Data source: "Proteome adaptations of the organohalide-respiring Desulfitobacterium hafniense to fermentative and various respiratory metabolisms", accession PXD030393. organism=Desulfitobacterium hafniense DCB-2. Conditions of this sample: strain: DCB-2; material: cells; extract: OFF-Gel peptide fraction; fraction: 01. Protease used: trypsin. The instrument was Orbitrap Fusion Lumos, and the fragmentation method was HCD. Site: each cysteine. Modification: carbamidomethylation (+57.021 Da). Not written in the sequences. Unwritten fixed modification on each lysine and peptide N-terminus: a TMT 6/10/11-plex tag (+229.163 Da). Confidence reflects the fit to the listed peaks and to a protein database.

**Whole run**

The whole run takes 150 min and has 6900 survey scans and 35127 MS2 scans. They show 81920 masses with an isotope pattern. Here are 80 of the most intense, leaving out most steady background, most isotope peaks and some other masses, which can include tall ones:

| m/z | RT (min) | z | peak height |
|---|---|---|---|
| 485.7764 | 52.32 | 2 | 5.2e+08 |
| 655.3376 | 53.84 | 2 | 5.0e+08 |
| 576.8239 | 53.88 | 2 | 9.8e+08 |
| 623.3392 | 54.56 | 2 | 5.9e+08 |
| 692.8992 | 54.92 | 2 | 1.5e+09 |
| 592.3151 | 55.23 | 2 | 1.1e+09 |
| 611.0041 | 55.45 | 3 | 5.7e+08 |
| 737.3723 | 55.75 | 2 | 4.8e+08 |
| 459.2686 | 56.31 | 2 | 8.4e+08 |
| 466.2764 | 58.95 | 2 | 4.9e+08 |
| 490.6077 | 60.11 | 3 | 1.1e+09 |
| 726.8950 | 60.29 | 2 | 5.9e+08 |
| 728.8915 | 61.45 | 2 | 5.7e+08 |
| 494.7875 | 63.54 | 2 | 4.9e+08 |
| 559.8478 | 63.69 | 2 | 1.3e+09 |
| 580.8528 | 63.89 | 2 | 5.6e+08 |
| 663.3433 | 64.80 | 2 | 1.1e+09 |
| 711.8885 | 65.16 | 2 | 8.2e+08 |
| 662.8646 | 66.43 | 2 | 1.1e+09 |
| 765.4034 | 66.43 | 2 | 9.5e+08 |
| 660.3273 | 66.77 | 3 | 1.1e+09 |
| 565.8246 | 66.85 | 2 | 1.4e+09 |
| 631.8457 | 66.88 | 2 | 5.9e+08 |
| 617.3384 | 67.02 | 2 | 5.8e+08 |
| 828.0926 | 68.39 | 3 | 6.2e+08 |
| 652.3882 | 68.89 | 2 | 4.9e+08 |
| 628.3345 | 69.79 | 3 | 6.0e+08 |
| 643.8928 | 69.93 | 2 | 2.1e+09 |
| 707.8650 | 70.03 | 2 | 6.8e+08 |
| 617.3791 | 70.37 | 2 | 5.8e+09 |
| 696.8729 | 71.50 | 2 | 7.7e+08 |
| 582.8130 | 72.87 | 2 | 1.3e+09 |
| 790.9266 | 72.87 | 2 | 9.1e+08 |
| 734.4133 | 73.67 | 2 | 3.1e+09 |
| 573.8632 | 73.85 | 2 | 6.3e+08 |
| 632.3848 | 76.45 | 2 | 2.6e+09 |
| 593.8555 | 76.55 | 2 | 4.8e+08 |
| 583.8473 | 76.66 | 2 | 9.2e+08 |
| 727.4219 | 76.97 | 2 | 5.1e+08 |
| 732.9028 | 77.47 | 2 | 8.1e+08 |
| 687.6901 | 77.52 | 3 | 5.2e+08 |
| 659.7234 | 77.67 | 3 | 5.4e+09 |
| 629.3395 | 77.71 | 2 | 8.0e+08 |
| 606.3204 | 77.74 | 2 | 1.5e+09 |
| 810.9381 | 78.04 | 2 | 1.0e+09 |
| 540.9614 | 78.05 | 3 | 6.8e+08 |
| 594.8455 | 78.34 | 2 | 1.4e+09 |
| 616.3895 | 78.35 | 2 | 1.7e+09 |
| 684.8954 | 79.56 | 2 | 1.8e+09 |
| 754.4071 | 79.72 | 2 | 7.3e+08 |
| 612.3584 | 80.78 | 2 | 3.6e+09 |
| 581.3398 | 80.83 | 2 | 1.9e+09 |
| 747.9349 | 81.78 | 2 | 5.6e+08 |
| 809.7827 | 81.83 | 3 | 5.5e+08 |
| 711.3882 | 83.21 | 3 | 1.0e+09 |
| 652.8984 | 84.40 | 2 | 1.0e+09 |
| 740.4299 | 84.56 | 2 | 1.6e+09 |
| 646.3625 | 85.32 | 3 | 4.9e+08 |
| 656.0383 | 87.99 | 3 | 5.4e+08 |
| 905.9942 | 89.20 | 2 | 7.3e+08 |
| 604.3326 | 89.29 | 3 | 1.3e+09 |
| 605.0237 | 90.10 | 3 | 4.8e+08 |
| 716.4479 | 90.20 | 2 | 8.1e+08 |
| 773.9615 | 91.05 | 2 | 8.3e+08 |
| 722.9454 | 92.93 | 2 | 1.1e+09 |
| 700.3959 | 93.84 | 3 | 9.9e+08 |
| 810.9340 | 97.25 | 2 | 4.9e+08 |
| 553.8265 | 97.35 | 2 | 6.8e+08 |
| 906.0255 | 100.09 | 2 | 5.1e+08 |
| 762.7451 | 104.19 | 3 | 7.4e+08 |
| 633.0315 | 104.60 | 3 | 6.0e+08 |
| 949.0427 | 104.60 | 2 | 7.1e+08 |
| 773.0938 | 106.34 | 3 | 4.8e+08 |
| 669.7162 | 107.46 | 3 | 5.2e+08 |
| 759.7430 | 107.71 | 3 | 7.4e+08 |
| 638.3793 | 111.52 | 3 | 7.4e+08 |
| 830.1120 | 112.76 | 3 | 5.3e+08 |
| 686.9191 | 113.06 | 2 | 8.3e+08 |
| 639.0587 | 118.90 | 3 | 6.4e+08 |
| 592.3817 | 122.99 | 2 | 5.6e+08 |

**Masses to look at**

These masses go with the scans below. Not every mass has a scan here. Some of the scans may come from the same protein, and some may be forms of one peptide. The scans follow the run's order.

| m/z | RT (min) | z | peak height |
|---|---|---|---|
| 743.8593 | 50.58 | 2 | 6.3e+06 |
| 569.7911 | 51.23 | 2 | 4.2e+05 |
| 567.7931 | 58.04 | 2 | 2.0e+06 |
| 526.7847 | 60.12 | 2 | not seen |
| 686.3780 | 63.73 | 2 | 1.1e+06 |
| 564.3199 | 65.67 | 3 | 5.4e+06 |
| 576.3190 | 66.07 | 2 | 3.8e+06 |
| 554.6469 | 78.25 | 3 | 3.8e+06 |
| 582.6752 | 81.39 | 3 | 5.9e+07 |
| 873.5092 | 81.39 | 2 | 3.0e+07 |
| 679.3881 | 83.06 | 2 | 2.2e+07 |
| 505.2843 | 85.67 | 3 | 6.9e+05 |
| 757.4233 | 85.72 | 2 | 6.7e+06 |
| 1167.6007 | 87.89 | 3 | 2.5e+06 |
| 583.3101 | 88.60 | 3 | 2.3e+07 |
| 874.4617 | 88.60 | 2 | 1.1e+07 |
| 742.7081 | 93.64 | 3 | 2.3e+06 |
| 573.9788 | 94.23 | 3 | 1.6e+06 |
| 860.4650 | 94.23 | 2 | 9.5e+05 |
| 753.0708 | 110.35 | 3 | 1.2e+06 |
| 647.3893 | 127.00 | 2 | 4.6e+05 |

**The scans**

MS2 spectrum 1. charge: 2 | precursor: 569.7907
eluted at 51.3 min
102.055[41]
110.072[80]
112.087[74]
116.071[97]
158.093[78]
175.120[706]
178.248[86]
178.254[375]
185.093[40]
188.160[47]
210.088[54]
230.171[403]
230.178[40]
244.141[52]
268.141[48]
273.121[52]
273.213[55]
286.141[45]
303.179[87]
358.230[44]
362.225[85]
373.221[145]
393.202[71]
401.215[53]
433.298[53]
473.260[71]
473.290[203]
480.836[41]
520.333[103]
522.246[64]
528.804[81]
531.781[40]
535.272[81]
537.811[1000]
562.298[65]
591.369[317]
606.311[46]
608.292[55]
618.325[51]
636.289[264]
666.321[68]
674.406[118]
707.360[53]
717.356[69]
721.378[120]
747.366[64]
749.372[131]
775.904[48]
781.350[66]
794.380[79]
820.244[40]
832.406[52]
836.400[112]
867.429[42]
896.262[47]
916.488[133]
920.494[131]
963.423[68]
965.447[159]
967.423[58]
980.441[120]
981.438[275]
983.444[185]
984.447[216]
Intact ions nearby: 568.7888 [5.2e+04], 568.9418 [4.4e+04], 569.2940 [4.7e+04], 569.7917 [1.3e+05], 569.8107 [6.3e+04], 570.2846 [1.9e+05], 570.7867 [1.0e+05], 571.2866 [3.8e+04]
First choice: DW(kyn)ATEQR (90%)
Peak labels: 102.055: imm(E); 112.087: imm(R-NH3); 158.093: y1-NH3; 175.120: y1; 230.171: cleaved tag; 303.179: y2; 535.272: b2; 606.311: b3; 707.360: b4; 794.380: y6; 836.400: b5

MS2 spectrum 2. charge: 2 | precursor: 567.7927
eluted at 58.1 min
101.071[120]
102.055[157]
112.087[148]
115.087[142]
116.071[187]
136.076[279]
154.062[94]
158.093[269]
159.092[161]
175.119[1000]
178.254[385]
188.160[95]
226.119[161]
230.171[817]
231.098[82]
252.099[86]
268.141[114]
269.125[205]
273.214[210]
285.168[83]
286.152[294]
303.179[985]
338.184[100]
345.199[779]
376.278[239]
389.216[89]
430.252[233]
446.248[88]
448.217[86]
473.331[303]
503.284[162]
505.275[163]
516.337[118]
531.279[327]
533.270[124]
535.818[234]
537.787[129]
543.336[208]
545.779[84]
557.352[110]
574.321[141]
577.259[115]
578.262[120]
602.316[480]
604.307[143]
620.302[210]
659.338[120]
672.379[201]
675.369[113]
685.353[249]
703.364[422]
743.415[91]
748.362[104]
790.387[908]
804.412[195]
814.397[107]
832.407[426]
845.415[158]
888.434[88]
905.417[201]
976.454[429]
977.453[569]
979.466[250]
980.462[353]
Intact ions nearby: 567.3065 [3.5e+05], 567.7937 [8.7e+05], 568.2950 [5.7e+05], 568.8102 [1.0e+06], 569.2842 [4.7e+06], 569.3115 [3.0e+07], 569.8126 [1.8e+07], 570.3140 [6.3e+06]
Against scan 1, this peptide measures about 4.00 Da lighter. Shared peaks include that scan's y1 and y2. Shifted by that mass: that scan's b2 to 531.279, b3 to 602.316, b4 to 703.364, b5 to 832.407, y6 to 790.387.
First choice: DWATEQR (99%)
Peak labels: 101.071: imm(Q); 102.055: imm(E); 112.087: imm(R-NH3); 158.093: y1-NH3; 159.092: imm(W); 175.119: y1; 230.171: cleaved tag; 231.098: internal-TE; 285.168: y2-H2O; 286.152: y2-NH3; 303.179: y2; 345.199: b1; 503.284: a2; 531.279: b2; 533.270: y4; 574.321: a3; 602.316: b3; 604.307: y5; 675.369: a4; 685.353: b4-H2O; 703.364: b4; 790.387: y6; 804.412: a5; 814.397: b5-H2O; 832.407: b5

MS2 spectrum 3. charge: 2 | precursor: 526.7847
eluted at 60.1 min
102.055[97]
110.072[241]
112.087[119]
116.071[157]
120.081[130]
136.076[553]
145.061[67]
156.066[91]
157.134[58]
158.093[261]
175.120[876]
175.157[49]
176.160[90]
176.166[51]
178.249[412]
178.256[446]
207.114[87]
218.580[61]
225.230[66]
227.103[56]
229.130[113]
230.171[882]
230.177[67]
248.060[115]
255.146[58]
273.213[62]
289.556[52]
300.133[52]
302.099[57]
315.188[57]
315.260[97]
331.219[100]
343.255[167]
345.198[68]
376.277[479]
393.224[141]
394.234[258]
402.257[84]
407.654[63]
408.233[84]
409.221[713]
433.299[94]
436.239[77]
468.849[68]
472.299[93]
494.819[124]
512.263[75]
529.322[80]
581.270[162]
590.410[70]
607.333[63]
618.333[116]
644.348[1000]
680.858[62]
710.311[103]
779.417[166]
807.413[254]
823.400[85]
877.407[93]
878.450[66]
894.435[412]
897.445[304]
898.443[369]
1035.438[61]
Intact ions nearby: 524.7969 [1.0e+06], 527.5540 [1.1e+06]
First choice: LEGDYAR (99%)
Peak labels: 102.055: imm(E); 112.087: imm(R-NH3); 136.076: imm(Y); 158.093: y1-NH3; 175.120: y1; 229.130: y2-NH3; 230.171: cleaved tag; 302.099: internal-EGD; 315.260: a1; 343.255: b1; 409.221: y3; 472.299: b2; 529.322: b3; 581.270: y5; 644.348: b4; 710.311: y6; 779.417: a5; 807.413: b5; 878.450: b6

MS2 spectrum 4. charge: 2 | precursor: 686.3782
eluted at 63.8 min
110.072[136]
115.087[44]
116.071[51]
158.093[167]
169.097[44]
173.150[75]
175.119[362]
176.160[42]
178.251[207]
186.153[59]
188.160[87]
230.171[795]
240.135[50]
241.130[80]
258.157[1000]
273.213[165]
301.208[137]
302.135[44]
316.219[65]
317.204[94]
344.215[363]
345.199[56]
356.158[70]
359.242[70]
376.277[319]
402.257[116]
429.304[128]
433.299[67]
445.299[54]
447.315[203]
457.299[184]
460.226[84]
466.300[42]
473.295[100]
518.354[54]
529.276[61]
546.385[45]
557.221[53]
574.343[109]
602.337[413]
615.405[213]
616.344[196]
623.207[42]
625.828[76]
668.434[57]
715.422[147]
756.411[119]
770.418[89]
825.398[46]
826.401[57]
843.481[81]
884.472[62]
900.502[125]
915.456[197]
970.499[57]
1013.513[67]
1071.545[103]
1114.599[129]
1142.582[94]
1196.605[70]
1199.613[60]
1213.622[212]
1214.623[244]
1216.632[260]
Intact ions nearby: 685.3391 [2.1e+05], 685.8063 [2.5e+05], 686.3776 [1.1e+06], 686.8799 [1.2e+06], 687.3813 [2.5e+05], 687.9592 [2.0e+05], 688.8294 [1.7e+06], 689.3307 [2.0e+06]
First choice: NIPSDQEIAR (99%)
Peak labels: 158.093: y1-NH3; 175.119: y1; 230.171: cleaved tag; 316.219: a1; 344.215: b1; 359.242: y3; 429.304: a2; 457.299: b2; 557.221: internal-PSDQE; 616.344: y5; 756.411: b5; 884.472: b6; 915.456: y8; 1013.513: b7

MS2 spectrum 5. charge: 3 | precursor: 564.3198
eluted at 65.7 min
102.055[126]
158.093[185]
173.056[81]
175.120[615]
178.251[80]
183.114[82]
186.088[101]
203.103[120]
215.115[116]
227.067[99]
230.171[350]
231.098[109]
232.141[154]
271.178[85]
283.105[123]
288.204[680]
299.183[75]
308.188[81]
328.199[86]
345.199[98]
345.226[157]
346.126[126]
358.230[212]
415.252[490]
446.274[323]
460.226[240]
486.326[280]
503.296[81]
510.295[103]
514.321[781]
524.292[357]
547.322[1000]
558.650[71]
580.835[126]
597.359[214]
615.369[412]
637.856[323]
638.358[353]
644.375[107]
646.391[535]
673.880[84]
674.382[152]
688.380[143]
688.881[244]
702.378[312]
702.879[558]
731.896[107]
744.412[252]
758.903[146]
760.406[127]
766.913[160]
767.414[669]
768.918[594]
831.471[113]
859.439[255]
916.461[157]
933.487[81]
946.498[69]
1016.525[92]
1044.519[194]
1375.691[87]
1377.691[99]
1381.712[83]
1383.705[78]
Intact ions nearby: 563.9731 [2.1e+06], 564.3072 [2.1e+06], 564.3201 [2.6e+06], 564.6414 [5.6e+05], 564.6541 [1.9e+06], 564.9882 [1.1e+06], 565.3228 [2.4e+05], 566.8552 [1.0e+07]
First choice: DDKTEINELR (90%); alternatively DDKTELNELR (10%)
These differ only by I and L, which have the same mass.
Peak labels (best match): 102.055: imm(E); 158.093: y1-NH3; 175.120: y1; 230.171: cleaved tag; 271.178: y2-NH3; 288.204: y2; 345.199: b1; 460.226: b2; 524.292: b5²⁺; 580.835: b6²⁺; 637.856: b7²⁺; 638.358: b7²⁺ M+1; 644.375: y5; 673.880: y9²⁺; 702.378: b8²⁺

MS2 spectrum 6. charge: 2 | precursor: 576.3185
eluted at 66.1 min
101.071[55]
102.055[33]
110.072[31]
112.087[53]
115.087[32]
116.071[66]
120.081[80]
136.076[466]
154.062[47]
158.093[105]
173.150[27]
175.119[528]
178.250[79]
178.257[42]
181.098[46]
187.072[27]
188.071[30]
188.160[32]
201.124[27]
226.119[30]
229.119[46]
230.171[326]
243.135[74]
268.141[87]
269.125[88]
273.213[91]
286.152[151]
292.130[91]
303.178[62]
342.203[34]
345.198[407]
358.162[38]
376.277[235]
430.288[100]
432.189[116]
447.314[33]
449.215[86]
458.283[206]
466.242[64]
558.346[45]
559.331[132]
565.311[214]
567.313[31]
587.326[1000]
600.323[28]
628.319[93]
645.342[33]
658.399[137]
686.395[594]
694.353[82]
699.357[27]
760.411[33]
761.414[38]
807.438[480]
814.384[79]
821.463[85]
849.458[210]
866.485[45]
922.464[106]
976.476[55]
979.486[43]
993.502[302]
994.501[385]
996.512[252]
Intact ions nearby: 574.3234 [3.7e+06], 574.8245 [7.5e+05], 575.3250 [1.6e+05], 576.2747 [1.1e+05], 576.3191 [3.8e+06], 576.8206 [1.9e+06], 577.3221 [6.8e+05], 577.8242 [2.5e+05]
First choice: DIEVYQR (99%)
Peak labels: 101.071: imm(Q); 102.055: imm(E); 112.087: imm(R-NH3); 136.076: imm(Y); 158.093: y1-NH3; 175.119: y1; 201.124: internal-EV-CO; 229.119: internal-EV; 230.171: cleaved tag; 243.135: internal-IE; 286.152: y2-NH3; 292.130: internal-YQ; 303.178: y2; 342.203: internal-IEV; 345.198: b1; 430.288: a2; 449.215: y3-NH3; 458.283: b2; 466.242: y3; 559.331: a3; 565.311: y4; 567.313: parent-H2O²⁺; 587.326: b3; 658.399: a4; 686.395: b4; 694.353: y5; 807.438: y6; 821.463: a5; 849.458: b5

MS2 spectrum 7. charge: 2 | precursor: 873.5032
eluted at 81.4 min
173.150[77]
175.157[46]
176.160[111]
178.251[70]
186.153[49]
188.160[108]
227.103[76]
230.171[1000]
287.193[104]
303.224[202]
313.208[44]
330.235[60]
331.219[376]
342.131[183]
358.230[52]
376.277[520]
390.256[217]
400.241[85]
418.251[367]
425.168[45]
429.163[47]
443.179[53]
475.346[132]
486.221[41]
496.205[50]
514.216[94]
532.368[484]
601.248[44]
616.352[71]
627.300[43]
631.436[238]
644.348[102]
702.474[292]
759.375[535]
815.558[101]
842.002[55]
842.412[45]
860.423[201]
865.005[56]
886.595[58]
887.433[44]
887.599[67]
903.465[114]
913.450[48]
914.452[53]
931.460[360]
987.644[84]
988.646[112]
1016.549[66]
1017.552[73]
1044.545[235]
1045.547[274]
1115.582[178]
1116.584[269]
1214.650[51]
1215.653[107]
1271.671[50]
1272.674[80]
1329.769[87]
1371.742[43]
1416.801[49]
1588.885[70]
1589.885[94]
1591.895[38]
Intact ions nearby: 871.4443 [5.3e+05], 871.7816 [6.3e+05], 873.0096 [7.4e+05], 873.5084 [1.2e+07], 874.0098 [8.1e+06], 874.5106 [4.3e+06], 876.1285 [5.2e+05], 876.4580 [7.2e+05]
First choice: TSPEDTAIAVGVK (90%)
Peak labels: 227.103: internal-PE; 230.171: cleaved tag; 303.224: a1; 331.219: b1; 342.131: internal-PED; 376.277: y1; 390.256: a2; 400.241: b2-H2O; 418.251: b2; 429.163: internal-SPED; 443.179: internal-PEDT; 475.346: y2; 514.216: internal-PEDTA; 532.368: y3; 616.352: a4; 627.300: internal-PEDTAI; 631.436: y4; 644.348: b4; 702.474: y5; 759.375: b5; 815.558: y6; 842.412: b6-H2O; 860.423: b6; 886.595: y7; 903.465: a7; 913.450: b7-H2O; 914.452: b7-H2O M+1; 931.460: b7; 987.644: y8; 1016.549: a8; 1017.552: a8 M+1; 1044.545: b8; 1045.547: b8 M+1; 1115.582: b9; 1214.650: b10; 1271.671: b11

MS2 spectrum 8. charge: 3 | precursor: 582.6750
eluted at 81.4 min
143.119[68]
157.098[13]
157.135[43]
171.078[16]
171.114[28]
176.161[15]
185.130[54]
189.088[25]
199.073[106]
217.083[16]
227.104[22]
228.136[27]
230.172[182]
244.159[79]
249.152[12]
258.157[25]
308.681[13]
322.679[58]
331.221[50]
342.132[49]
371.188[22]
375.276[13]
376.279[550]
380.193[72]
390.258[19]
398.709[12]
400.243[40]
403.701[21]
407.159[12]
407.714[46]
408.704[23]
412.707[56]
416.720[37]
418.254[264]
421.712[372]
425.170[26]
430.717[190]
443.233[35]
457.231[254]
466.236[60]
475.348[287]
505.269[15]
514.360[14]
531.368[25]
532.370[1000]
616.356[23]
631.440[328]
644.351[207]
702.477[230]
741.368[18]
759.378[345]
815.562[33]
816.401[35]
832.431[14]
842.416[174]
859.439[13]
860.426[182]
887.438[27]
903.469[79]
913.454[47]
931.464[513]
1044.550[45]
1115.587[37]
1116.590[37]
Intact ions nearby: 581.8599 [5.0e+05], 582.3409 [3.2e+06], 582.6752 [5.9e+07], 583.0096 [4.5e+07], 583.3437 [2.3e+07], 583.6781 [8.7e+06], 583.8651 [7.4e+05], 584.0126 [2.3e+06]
Same neutral mass as scan 7, at another charge and at about the same time. The peaks in common include that scan's b8, b9, y1, y2, y3, y4, y5 and y6.
First choice: TSPEDTAIAVGVK (99%)
Peak labels: 143.119: internal-AV-CO; 157.098: internal-VG; 157.135: internal-AI-CO; 171.114: internal-AV; 185.130: internal-AI; 189.088: internal-DT-CO; 199.073: internal-DT-H2O; 217.083: internal-DT; 227.104: internal-PE; 228.136: internal-AVG; 230.172: cleaved tag; 331.221: b1; 342.132: internal-PED; 376.279: y1; 390.258: a2; 400.243: b2-H2O; 418.254: b2; 475.348: y2; 514.360: y3-H2O; 532.370: y3; 616.356: a4; 631.440: y4; 644.351: b4; 702.477: y5; 741.368: b5-H2O; 759.378: b5; 815.562: y6; 832.431: a6; 842.416: b6-H2O; 860.426: b6; 903.469: a7; 913.454: b7-H2O; 931.464: b7; 1044.550: b8; 1115.587: b9; 1116.590: b9 M+1

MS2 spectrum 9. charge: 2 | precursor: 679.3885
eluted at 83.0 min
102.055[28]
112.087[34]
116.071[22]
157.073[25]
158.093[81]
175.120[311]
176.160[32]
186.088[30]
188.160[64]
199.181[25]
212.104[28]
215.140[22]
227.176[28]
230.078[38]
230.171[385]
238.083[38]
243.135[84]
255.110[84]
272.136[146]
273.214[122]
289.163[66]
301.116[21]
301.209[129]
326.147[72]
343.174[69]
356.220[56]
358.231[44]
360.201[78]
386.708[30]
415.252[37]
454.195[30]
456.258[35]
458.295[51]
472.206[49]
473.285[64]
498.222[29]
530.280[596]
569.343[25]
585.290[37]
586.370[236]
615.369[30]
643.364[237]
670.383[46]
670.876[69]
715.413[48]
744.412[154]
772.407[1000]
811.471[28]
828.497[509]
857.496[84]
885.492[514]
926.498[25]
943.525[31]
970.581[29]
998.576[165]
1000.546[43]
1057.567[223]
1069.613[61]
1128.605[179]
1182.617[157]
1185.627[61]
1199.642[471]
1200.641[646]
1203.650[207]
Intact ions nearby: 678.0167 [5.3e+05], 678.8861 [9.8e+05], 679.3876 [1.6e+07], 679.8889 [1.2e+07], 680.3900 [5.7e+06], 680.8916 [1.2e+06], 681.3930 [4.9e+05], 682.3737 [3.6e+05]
First choice: AGGDLELLANR (99%)
Peak labels: 102.055: imm(E); 112.087: imm(R-NH3); 158.093: y1-NH3; 175.120: y1; 186.088: internal-AN; 199.181: internal-LL-CO; 215.140: internal-LE-CO; 227.176: internal-LL; 230.078: internal-GGD; 230.171: cleaved tag; 243.135: internal-LE; 272.136: y2-NH3; 273.214: a1; 289.163: y2; 301.209: b1; 343.174: y3-NH3; 356.220: internal-LEL; 358.231: b2; 360.201: y3; 415.252: b3; 456.258: y4-NH3; 473.285: y4; 530.280: b4; 569.343: y5-NH3; 586.370: y5; 615.369: a5; 643.364: b5; 670.383: parent-H2O²⁺; 670.876: parent-NH3²⁺; 715.413: y6; 744.412: a6; 772.407: b6; 811.471: y7-NH3; 828.497: y7; 857.496: a7; 885.492: b7; 926.498: y8-NH3; 943.525: y8; 970.581: a8; 998.576: b8; 1000.546: y9; 1057.567: y10; 1069.613: b9

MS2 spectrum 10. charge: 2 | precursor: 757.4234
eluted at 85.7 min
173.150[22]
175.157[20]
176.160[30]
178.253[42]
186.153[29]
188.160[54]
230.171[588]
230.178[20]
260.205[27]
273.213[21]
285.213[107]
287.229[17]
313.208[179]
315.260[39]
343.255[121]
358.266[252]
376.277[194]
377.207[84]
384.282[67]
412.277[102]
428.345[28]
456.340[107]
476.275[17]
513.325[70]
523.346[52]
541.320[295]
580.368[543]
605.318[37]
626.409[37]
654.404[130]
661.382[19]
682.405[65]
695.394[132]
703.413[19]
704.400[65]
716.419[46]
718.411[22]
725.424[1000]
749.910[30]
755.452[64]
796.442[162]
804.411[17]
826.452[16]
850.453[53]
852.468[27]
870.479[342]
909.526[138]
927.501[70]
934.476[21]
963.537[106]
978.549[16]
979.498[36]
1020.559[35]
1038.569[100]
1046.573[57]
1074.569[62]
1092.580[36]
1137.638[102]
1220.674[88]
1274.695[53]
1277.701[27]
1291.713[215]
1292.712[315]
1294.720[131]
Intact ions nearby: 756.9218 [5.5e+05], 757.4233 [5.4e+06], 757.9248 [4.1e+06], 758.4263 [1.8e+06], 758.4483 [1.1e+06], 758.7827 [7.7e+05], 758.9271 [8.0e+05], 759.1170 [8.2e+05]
First choice: M(ox)VELTDGFK (99%)
Peak labels: 230.171: cleaved tag; 358.266: y1-H2O; 376.277: y1; 377.207: b1; 412.277: b2-CH4SO; 476.275: b2; 523.346: y2; 541.320: b3-CH4SO; 580.368: y3; 605.318: b3; 654.404: b4-CH4SO; 695.394: y4; 725.424: parent-CH4SO²⁺; 755.452: b5-CH4SO; 796.442: y5; 870.479: b6-CH4SO; 909.526: y6; 927.501: b7-CH4SO; 934.476: b6; 1020.559: y7-H2O; 1038.569: y7; 1074.569: b8-CH4SO; 1137.638: y8

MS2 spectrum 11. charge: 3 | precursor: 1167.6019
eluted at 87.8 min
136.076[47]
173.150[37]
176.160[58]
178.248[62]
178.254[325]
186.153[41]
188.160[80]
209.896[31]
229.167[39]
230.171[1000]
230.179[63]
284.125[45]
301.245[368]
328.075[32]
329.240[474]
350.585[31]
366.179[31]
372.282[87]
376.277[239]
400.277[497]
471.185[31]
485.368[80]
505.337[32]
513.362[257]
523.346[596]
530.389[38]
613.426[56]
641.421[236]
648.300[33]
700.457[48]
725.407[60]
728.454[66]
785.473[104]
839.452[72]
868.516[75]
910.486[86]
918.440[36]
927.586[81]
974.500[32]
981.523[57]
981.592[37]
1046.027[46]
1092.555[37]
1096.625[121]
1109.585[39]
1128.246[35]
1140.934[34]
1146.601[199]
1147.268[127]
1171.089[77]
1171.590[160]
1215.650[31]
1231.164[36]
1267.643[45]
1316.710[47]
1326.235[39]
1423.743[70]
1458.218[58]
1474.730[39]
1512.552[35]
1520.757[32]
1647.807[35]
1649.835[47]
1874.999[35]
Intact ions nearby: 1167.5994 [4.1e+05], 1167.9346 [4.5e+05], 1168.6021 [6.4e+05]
First choice: VALQSGM(ox)IDGYVSERPEGVSAQAANSDFK (99%)
Peak labels: 136.076: imm(Y); 230.171: cleaved tag; 284.125: internal-PEG; 301.245: a1; 329.240: b1; 372.282: a2; 376.277: y1; 400.277: b2; 485.368: a3; 505.337: y2-H2O; 513.362: b3; 523.346: y2; 613.426: a4; 641.421: b4; 700.457: a5; 725.407: y4; 728.454: b5; 785.473: b6; 839.452: y5; 868.516: b7-CH4SO; 910.486: y6; 981.523: y7; 981.592: b8-CH4SO; 1092.555: y8-NH3; 1096.625: b9-CH4SO; 1109.585: y8; 1171.089: y20²⁺; 1171.590: y20²⁺ M+1; 1267.643: y10; 1316.710: b11-CH4SO; 1423.743: y12; 1649.835: y14

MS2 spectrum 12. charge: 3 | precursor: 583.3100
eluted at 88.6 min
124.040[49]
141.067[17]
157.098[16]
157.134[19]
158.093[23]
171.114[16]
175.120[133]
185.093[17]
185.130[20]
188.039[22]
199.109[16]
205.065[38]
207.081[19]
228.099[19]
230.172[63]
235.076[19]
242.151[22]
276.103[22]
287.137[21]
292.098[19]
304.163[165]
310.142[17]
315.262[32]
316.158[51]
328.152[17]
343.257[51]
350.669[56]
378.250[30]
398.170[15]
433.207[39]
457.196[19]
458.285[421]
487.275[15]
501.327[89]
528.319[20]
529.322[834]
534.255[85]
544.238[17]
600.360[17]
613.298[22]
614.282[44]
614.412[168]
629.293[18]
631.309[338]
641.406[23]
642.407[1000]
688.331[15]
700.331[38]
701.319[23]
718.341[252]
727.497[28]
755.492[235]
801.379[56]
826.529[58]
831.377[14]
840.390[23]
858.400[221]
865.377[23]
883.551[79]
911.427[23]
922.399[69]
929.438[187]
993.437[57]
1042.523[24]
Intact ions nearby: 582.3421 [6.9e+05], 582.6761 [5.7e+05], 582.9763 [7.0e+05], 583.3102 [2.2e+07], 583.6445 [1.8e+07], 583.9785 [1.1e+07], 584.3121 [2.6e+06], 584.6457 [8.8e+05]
First choice: IDAIIAGM(ox)SPTEER (99%)
Peak labels: 157.098: internal-SP-CO; 157.134: internal-AI-CO; 158.093: y1-NH3; 171.114: internal-PT-CO; 175.120: y1; 185.093: internal-SP; 185.130: internal-AI; 199.109: internal-PT; 205.065: internal-GM(ox); 207.081: internal-M(ox)S-CO; 230.172: cleaved tag; 235.076: internal-M(ox)S; 242.151: internal-IAG; 276.103: internal-AGM(ox); 287.137: y2-NH3; 292.098: internal-GM(ox)S; 304.163: y2; 310.142: internal-PTE-H2O; 315.262: a1; 316.158: y5²⁺; 328.152: internal-PTE; 343.257: b1; 350.669: y6-H2O²⁺; 433.207: y3; 457.196: internal-PTEE; 458.285: b2; 501.327: a3; 529.322: b3; 534.255: y4; 613.298: y5-H2O; 614.282: y5-NH3; 614.412: a4; 631.309: y5; 642.407: b4; 700.331: y6-H2O; 701.319: y6-NH3; 718.341: y6; 727.497: a5; 755.492: b5; 801.379: y7-CH4SO; 826.529: b6; 858.400: y8-CH4SO; 865.377: y7; 883.551: b7; 922.399: y8; 929.438: y9-CH4SO; 993.437: y9; 1042.523: y10-CH4SO

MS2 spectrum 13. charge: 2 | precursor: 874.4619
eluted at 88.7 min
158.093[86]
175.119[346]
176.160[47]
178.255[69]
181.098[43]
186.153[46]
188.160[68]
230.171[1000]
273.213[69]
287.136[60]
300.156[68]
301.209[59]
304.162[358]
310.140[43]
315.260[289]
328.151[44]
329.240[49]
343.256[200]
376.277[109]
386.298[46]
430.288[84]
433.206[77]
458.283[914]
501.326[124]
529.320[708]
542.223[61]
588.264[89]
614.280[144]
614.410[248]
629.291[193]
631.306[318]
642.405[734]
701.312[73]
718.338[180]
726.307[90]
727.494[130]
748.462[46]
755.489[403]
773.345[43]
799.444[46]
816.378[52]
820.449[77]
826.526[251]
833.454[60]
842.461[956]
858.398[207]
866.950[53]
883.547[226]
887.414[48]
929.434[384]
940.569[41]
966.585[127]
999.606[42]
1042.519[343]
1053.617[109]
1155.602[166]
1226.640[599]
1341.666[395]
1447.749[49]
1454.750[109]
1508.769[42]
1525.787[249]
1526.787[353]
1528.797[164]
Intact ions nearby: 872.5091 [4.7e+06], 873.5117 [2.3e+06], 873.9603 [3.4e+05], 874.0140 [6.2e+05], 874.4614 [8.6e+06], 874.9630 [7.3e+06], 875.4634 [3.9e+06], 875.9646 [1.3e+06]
The same neutral mass as scan 12, at another charge and at about the same time. Recurring here: scan 12's b5, b6, b7, y1, y2, y3, y5 and y6.
First choice: IDAIIAGM(ox)SPTEER (99%)
Peak labels: 158.093: y1-NH3; 175.119: y1; 230.171: cleaved tag; 287.136: y2-NH3; 300.156: internal-DAI; 304.162: y2; 310.140: internal-PTE-H2O; 315.260: a1; 328.151: internal-PTE; 343.256: b1; 430.288: a2; 433.206: y3; 458.283: b2; 501.326: a3; 529.320: b3; 614.280: y5-NH3; 614.410: a4; 631.306: y5; 642.405: b4; 701.312: y6-NH3; 718.338: y6; 727.494: a5; 755.489: b5; 826.526: b6; 842.461: parent-CH4SO²⁺; 858.398: y8-CH4SO; 883.547: b7; 929.434: y9-CH4SO; 966.585: b8-CH4SO; 1042.519: y10-CH4SO; 1053.617: b9-CH4SO; 1155.602: y11-CH4SO; 1226.640: y12-CH4SO; 1341.666: y13-CH4SO

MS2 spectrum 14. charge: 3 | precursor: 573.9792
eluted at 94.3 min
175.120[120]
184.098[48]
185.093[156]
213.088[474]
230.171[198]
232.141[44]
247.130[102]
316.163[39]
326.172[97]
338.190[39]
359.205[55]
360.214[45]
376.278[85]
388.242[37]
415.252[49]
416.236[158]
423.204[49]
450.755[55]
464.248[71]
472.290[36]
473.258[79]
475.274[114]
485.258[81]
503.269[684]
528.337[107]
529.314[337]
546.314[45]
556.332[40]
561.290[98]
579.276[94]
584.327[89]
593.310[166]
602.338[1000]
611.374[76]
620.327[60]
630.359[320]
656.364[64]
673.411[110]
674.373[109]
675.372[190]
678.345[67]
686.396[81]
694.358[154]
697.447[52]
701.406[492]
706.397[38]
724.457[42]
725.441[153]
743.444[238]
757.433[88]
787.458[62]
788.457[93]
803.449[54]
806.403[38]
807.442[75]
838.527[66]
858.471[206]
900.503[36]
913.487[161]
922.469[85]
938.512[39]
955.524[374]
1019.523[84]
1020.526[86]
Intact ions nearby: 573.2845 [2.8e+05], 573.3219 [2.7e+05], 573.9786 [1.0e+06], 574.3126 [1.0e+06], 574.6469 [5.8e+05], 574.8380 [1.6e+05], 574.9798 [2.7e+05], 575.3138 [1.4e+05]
First choice: GESVVPDLTGLTM(ox)R (99%)
Peak labels: 175.120: y1; 185.093: internal-PD-CO; 213.088: internal-PD; 230.171: cleaved tag; 326.172: internal-PDL; 359.205: y3-CH4SO; 388.242: a2; 416.236: b2; 423.204: y3; 472.290: y4-CH4SO; 475.274: a3; 485.258: b3-H2O; 503.269: b3; 529.314: y5-CH4SO; 584.327: b4-H2O; 593.310: y5; 602.338: b4; 630.359: y6-CH4SO; 673.411: a5; 694.358: y6; 701.406: b5; 743.444: y7-CH4SO; 807.442: y7; 858.471: y8-CH4SO; 913.487: b7; 922.469: y8; 955.524: y9-CH4SO; 1019.523: y9; 1020.526: y9 M+1

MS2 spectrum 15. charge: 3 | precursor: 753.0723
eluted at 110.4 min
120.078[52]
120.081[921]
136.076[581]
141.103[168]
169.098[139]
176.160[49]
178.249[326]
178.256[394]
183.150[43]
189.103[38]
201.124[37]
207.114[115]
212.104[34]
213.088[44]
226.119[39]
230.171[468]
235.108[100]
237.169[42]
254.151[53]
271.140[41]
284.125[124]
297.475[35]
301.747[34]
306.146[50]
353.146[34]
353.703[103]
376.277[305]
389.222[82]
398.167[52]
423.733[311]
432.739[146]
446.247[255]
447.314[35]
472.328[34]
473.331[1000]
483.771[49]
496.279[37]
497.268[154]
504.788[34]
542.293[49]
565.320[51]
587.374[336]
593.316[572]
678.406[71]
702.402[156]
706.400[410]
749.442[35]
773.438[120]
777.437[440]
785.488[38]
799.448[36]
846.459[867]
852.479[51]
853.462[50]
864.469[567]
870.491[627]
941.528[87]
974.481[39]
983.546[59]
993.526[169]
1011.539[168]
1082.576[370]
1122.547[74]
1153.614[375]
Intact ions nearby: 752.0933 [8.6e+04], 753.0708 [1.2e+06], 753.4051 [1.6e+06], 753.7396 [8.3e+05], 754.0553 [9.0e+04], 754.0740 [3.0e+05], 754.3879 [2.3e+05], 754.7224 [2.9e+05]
First choice: TDFIASFAAYAPADNPK (99%)
Peak labels: 120.081: imm(F); 136.076: imm(Y); 141.103: internal-AP-CO; 169.098: internal-AP; 207.114: internal-SF-CO; 212.104: internal-NP; 230.171: cleaved tag; 235.108: internal-SF; 237.169: y2²⁺; 284.125: internal-PAD; 306.146: internal-ASF; 376.277: y1; 398.167: internal-PADN; 446.247: b2; 473.331: y2; 565.320: a3; 587.374: y3; 593.316: b3; 678.406: a4; 702.402: y4; 706.400: b4; 749.442: a5; 773.438: y5; 777.437: b5; 846.459: b6-H2O; 852.479: y6-H2O; 853.462: y6-NH3; 864.469: b6; 870.491: y6; 941.528: y7; 983.546: a7; 993.526: b7-H2O; 1011.539: b7; 1082.576: b8; 1153.614: b9

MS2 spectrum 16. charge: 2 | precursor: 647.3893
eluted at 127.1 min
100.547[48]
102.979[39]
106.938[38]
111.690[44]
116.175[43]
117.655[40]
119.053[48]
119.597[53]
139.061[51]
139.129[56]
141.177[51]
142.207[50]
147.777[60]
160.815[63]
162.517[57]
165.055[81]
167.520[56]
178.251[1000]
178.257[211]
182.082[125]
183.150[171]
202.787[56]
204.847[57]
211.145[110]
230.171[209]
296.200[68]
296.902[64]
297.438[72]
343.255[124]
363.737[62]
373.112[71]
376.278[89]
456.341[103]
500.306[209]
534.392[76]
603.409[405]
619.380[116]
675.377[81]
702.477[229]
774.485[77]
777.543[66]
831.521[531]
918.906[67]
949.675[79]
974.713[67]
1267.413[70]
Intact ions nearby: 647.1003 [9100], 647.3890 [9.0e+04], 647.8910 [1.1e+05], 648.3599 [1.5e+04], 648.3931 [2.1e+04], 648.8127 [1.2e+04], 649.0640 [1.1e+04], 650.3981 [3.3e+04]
First choice: IIFVEPLAY (99%)
Peak labels: 182.082: y1; 230.171: cleaved tag; 343.255: b1; 456.341: b2; 603.409: b3; 702.477: b4; 831.521: b5

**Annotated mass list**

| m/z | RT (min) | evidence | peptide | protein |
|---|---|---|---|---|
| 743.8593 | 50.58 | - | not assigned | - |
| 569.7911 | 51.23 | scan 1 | DW(kyn)ATEQR | Pyruvate phosphate dikinase PEP/pyruvate-binding (B8FZN2) |
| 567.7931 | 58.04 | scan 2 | DWATEQR | Pyruvate phosphate dikinase PEP/pyruvate-binding (B8FZN2) |
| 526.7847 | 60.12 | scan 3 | LEGDYAR | Pyruvate phosphate dikinase PEP/pyruvate-binding (B8FZN2) |
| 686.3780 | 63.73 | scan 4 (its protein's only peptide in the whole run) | NIPSDQEIAR | Extracellular ligand-binding receptor (B8FZ96) (rests on one peptide) |
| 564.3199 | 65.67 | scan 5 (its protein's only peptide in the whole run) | DDKTEINELR | Uncharacterized protein (B8FSK1) (rests on one peptide) |
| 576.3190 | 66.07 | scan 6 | DIEVYQR | Pyruvate phosphate dikinase PEP/pyruvate-binding (B8FZN2) |
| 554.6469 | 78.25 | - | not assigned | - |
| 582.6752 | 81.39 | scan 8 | TSPEDTAIAVGVK | Extracellular solute-binding protein family 3 (B8FT93) |
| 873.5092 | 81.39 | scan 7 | TSPEDTAIAVGVK | Extracellular solute-binding protein family 3 (B8FT93) |
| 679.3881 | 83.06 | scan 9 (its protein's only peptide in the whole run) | AGGDLELLANR | Branched-chain amino acid transport system carrier protein (B8FSU0) (rests on one peptide) |
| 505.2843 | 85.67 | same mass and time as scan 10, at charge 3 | M(ox)VELTDGFK | Extracellular solute-binding protein family 3 (B8FT93) |
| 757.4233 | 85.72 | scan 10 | M(ox)VELTDGFK | Extracellular solute-binding protein family 3 (B8FT93) |
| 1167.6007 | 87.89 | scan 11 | VALQSGM(ox)IDGYVSERPEGVSAQAANSDFK | Extracellular solute-binding protein family 3 (B8FT93) |
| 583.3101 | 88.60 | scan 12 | IDAIIAGM(ox)SPTEER | Extracellular solute-binding protein family 3 (B8FT93) |
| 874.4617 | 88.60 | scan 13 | IDAIIAGM(ox)SPTEER | Extracellular solute-binding protein family 3 (B8FT93) |
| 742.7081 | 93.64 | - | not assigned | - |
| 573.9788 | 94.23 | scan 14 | GESVVPDLTGLTM(ox)R | Peptidoglycan glycosyltransferase (B8FX76) |
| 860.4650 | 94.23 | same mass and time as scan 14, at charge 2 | GESVVPDLTGLTM(ox)R | Peptidoglycan glycosyltransferase (B8FX76) |
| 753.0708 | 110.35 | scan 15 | TDFIASFAAYAPADNPK | Peptidoglycan glycosyltransferase (B8FX76) |
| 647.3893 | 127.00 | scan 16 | IIFVEPLAY | Pyruvate phosphate dikinase PEP/pyruvate-binding (B8FZN2) |

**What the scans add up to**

- Scans 1, 2, 3, 6 and 16: 4 peptides of Pyruvate phosphate dikinase PEP/pyruvate-binding (Dhaf_1046, B8FZN2). These scans cover residues 33-39, 519-525, 585-591 and 699-707 of its 864 residues.
- Scans 7, 8, 10, 11, 12 and 13: 4 peptides of Extracellular solute-binding protein family 3 (Dhaf_2296, B8FT93). These scans cover residues 112-125 and 196-246 of its 282 residues.
- Scans 14 and 15: 2 peptides of Peptidoglycan glycosyltransferase (Dhaf_2771, B8FX76). These scans cover residues 509-525 and 598-611 of its 672 residues.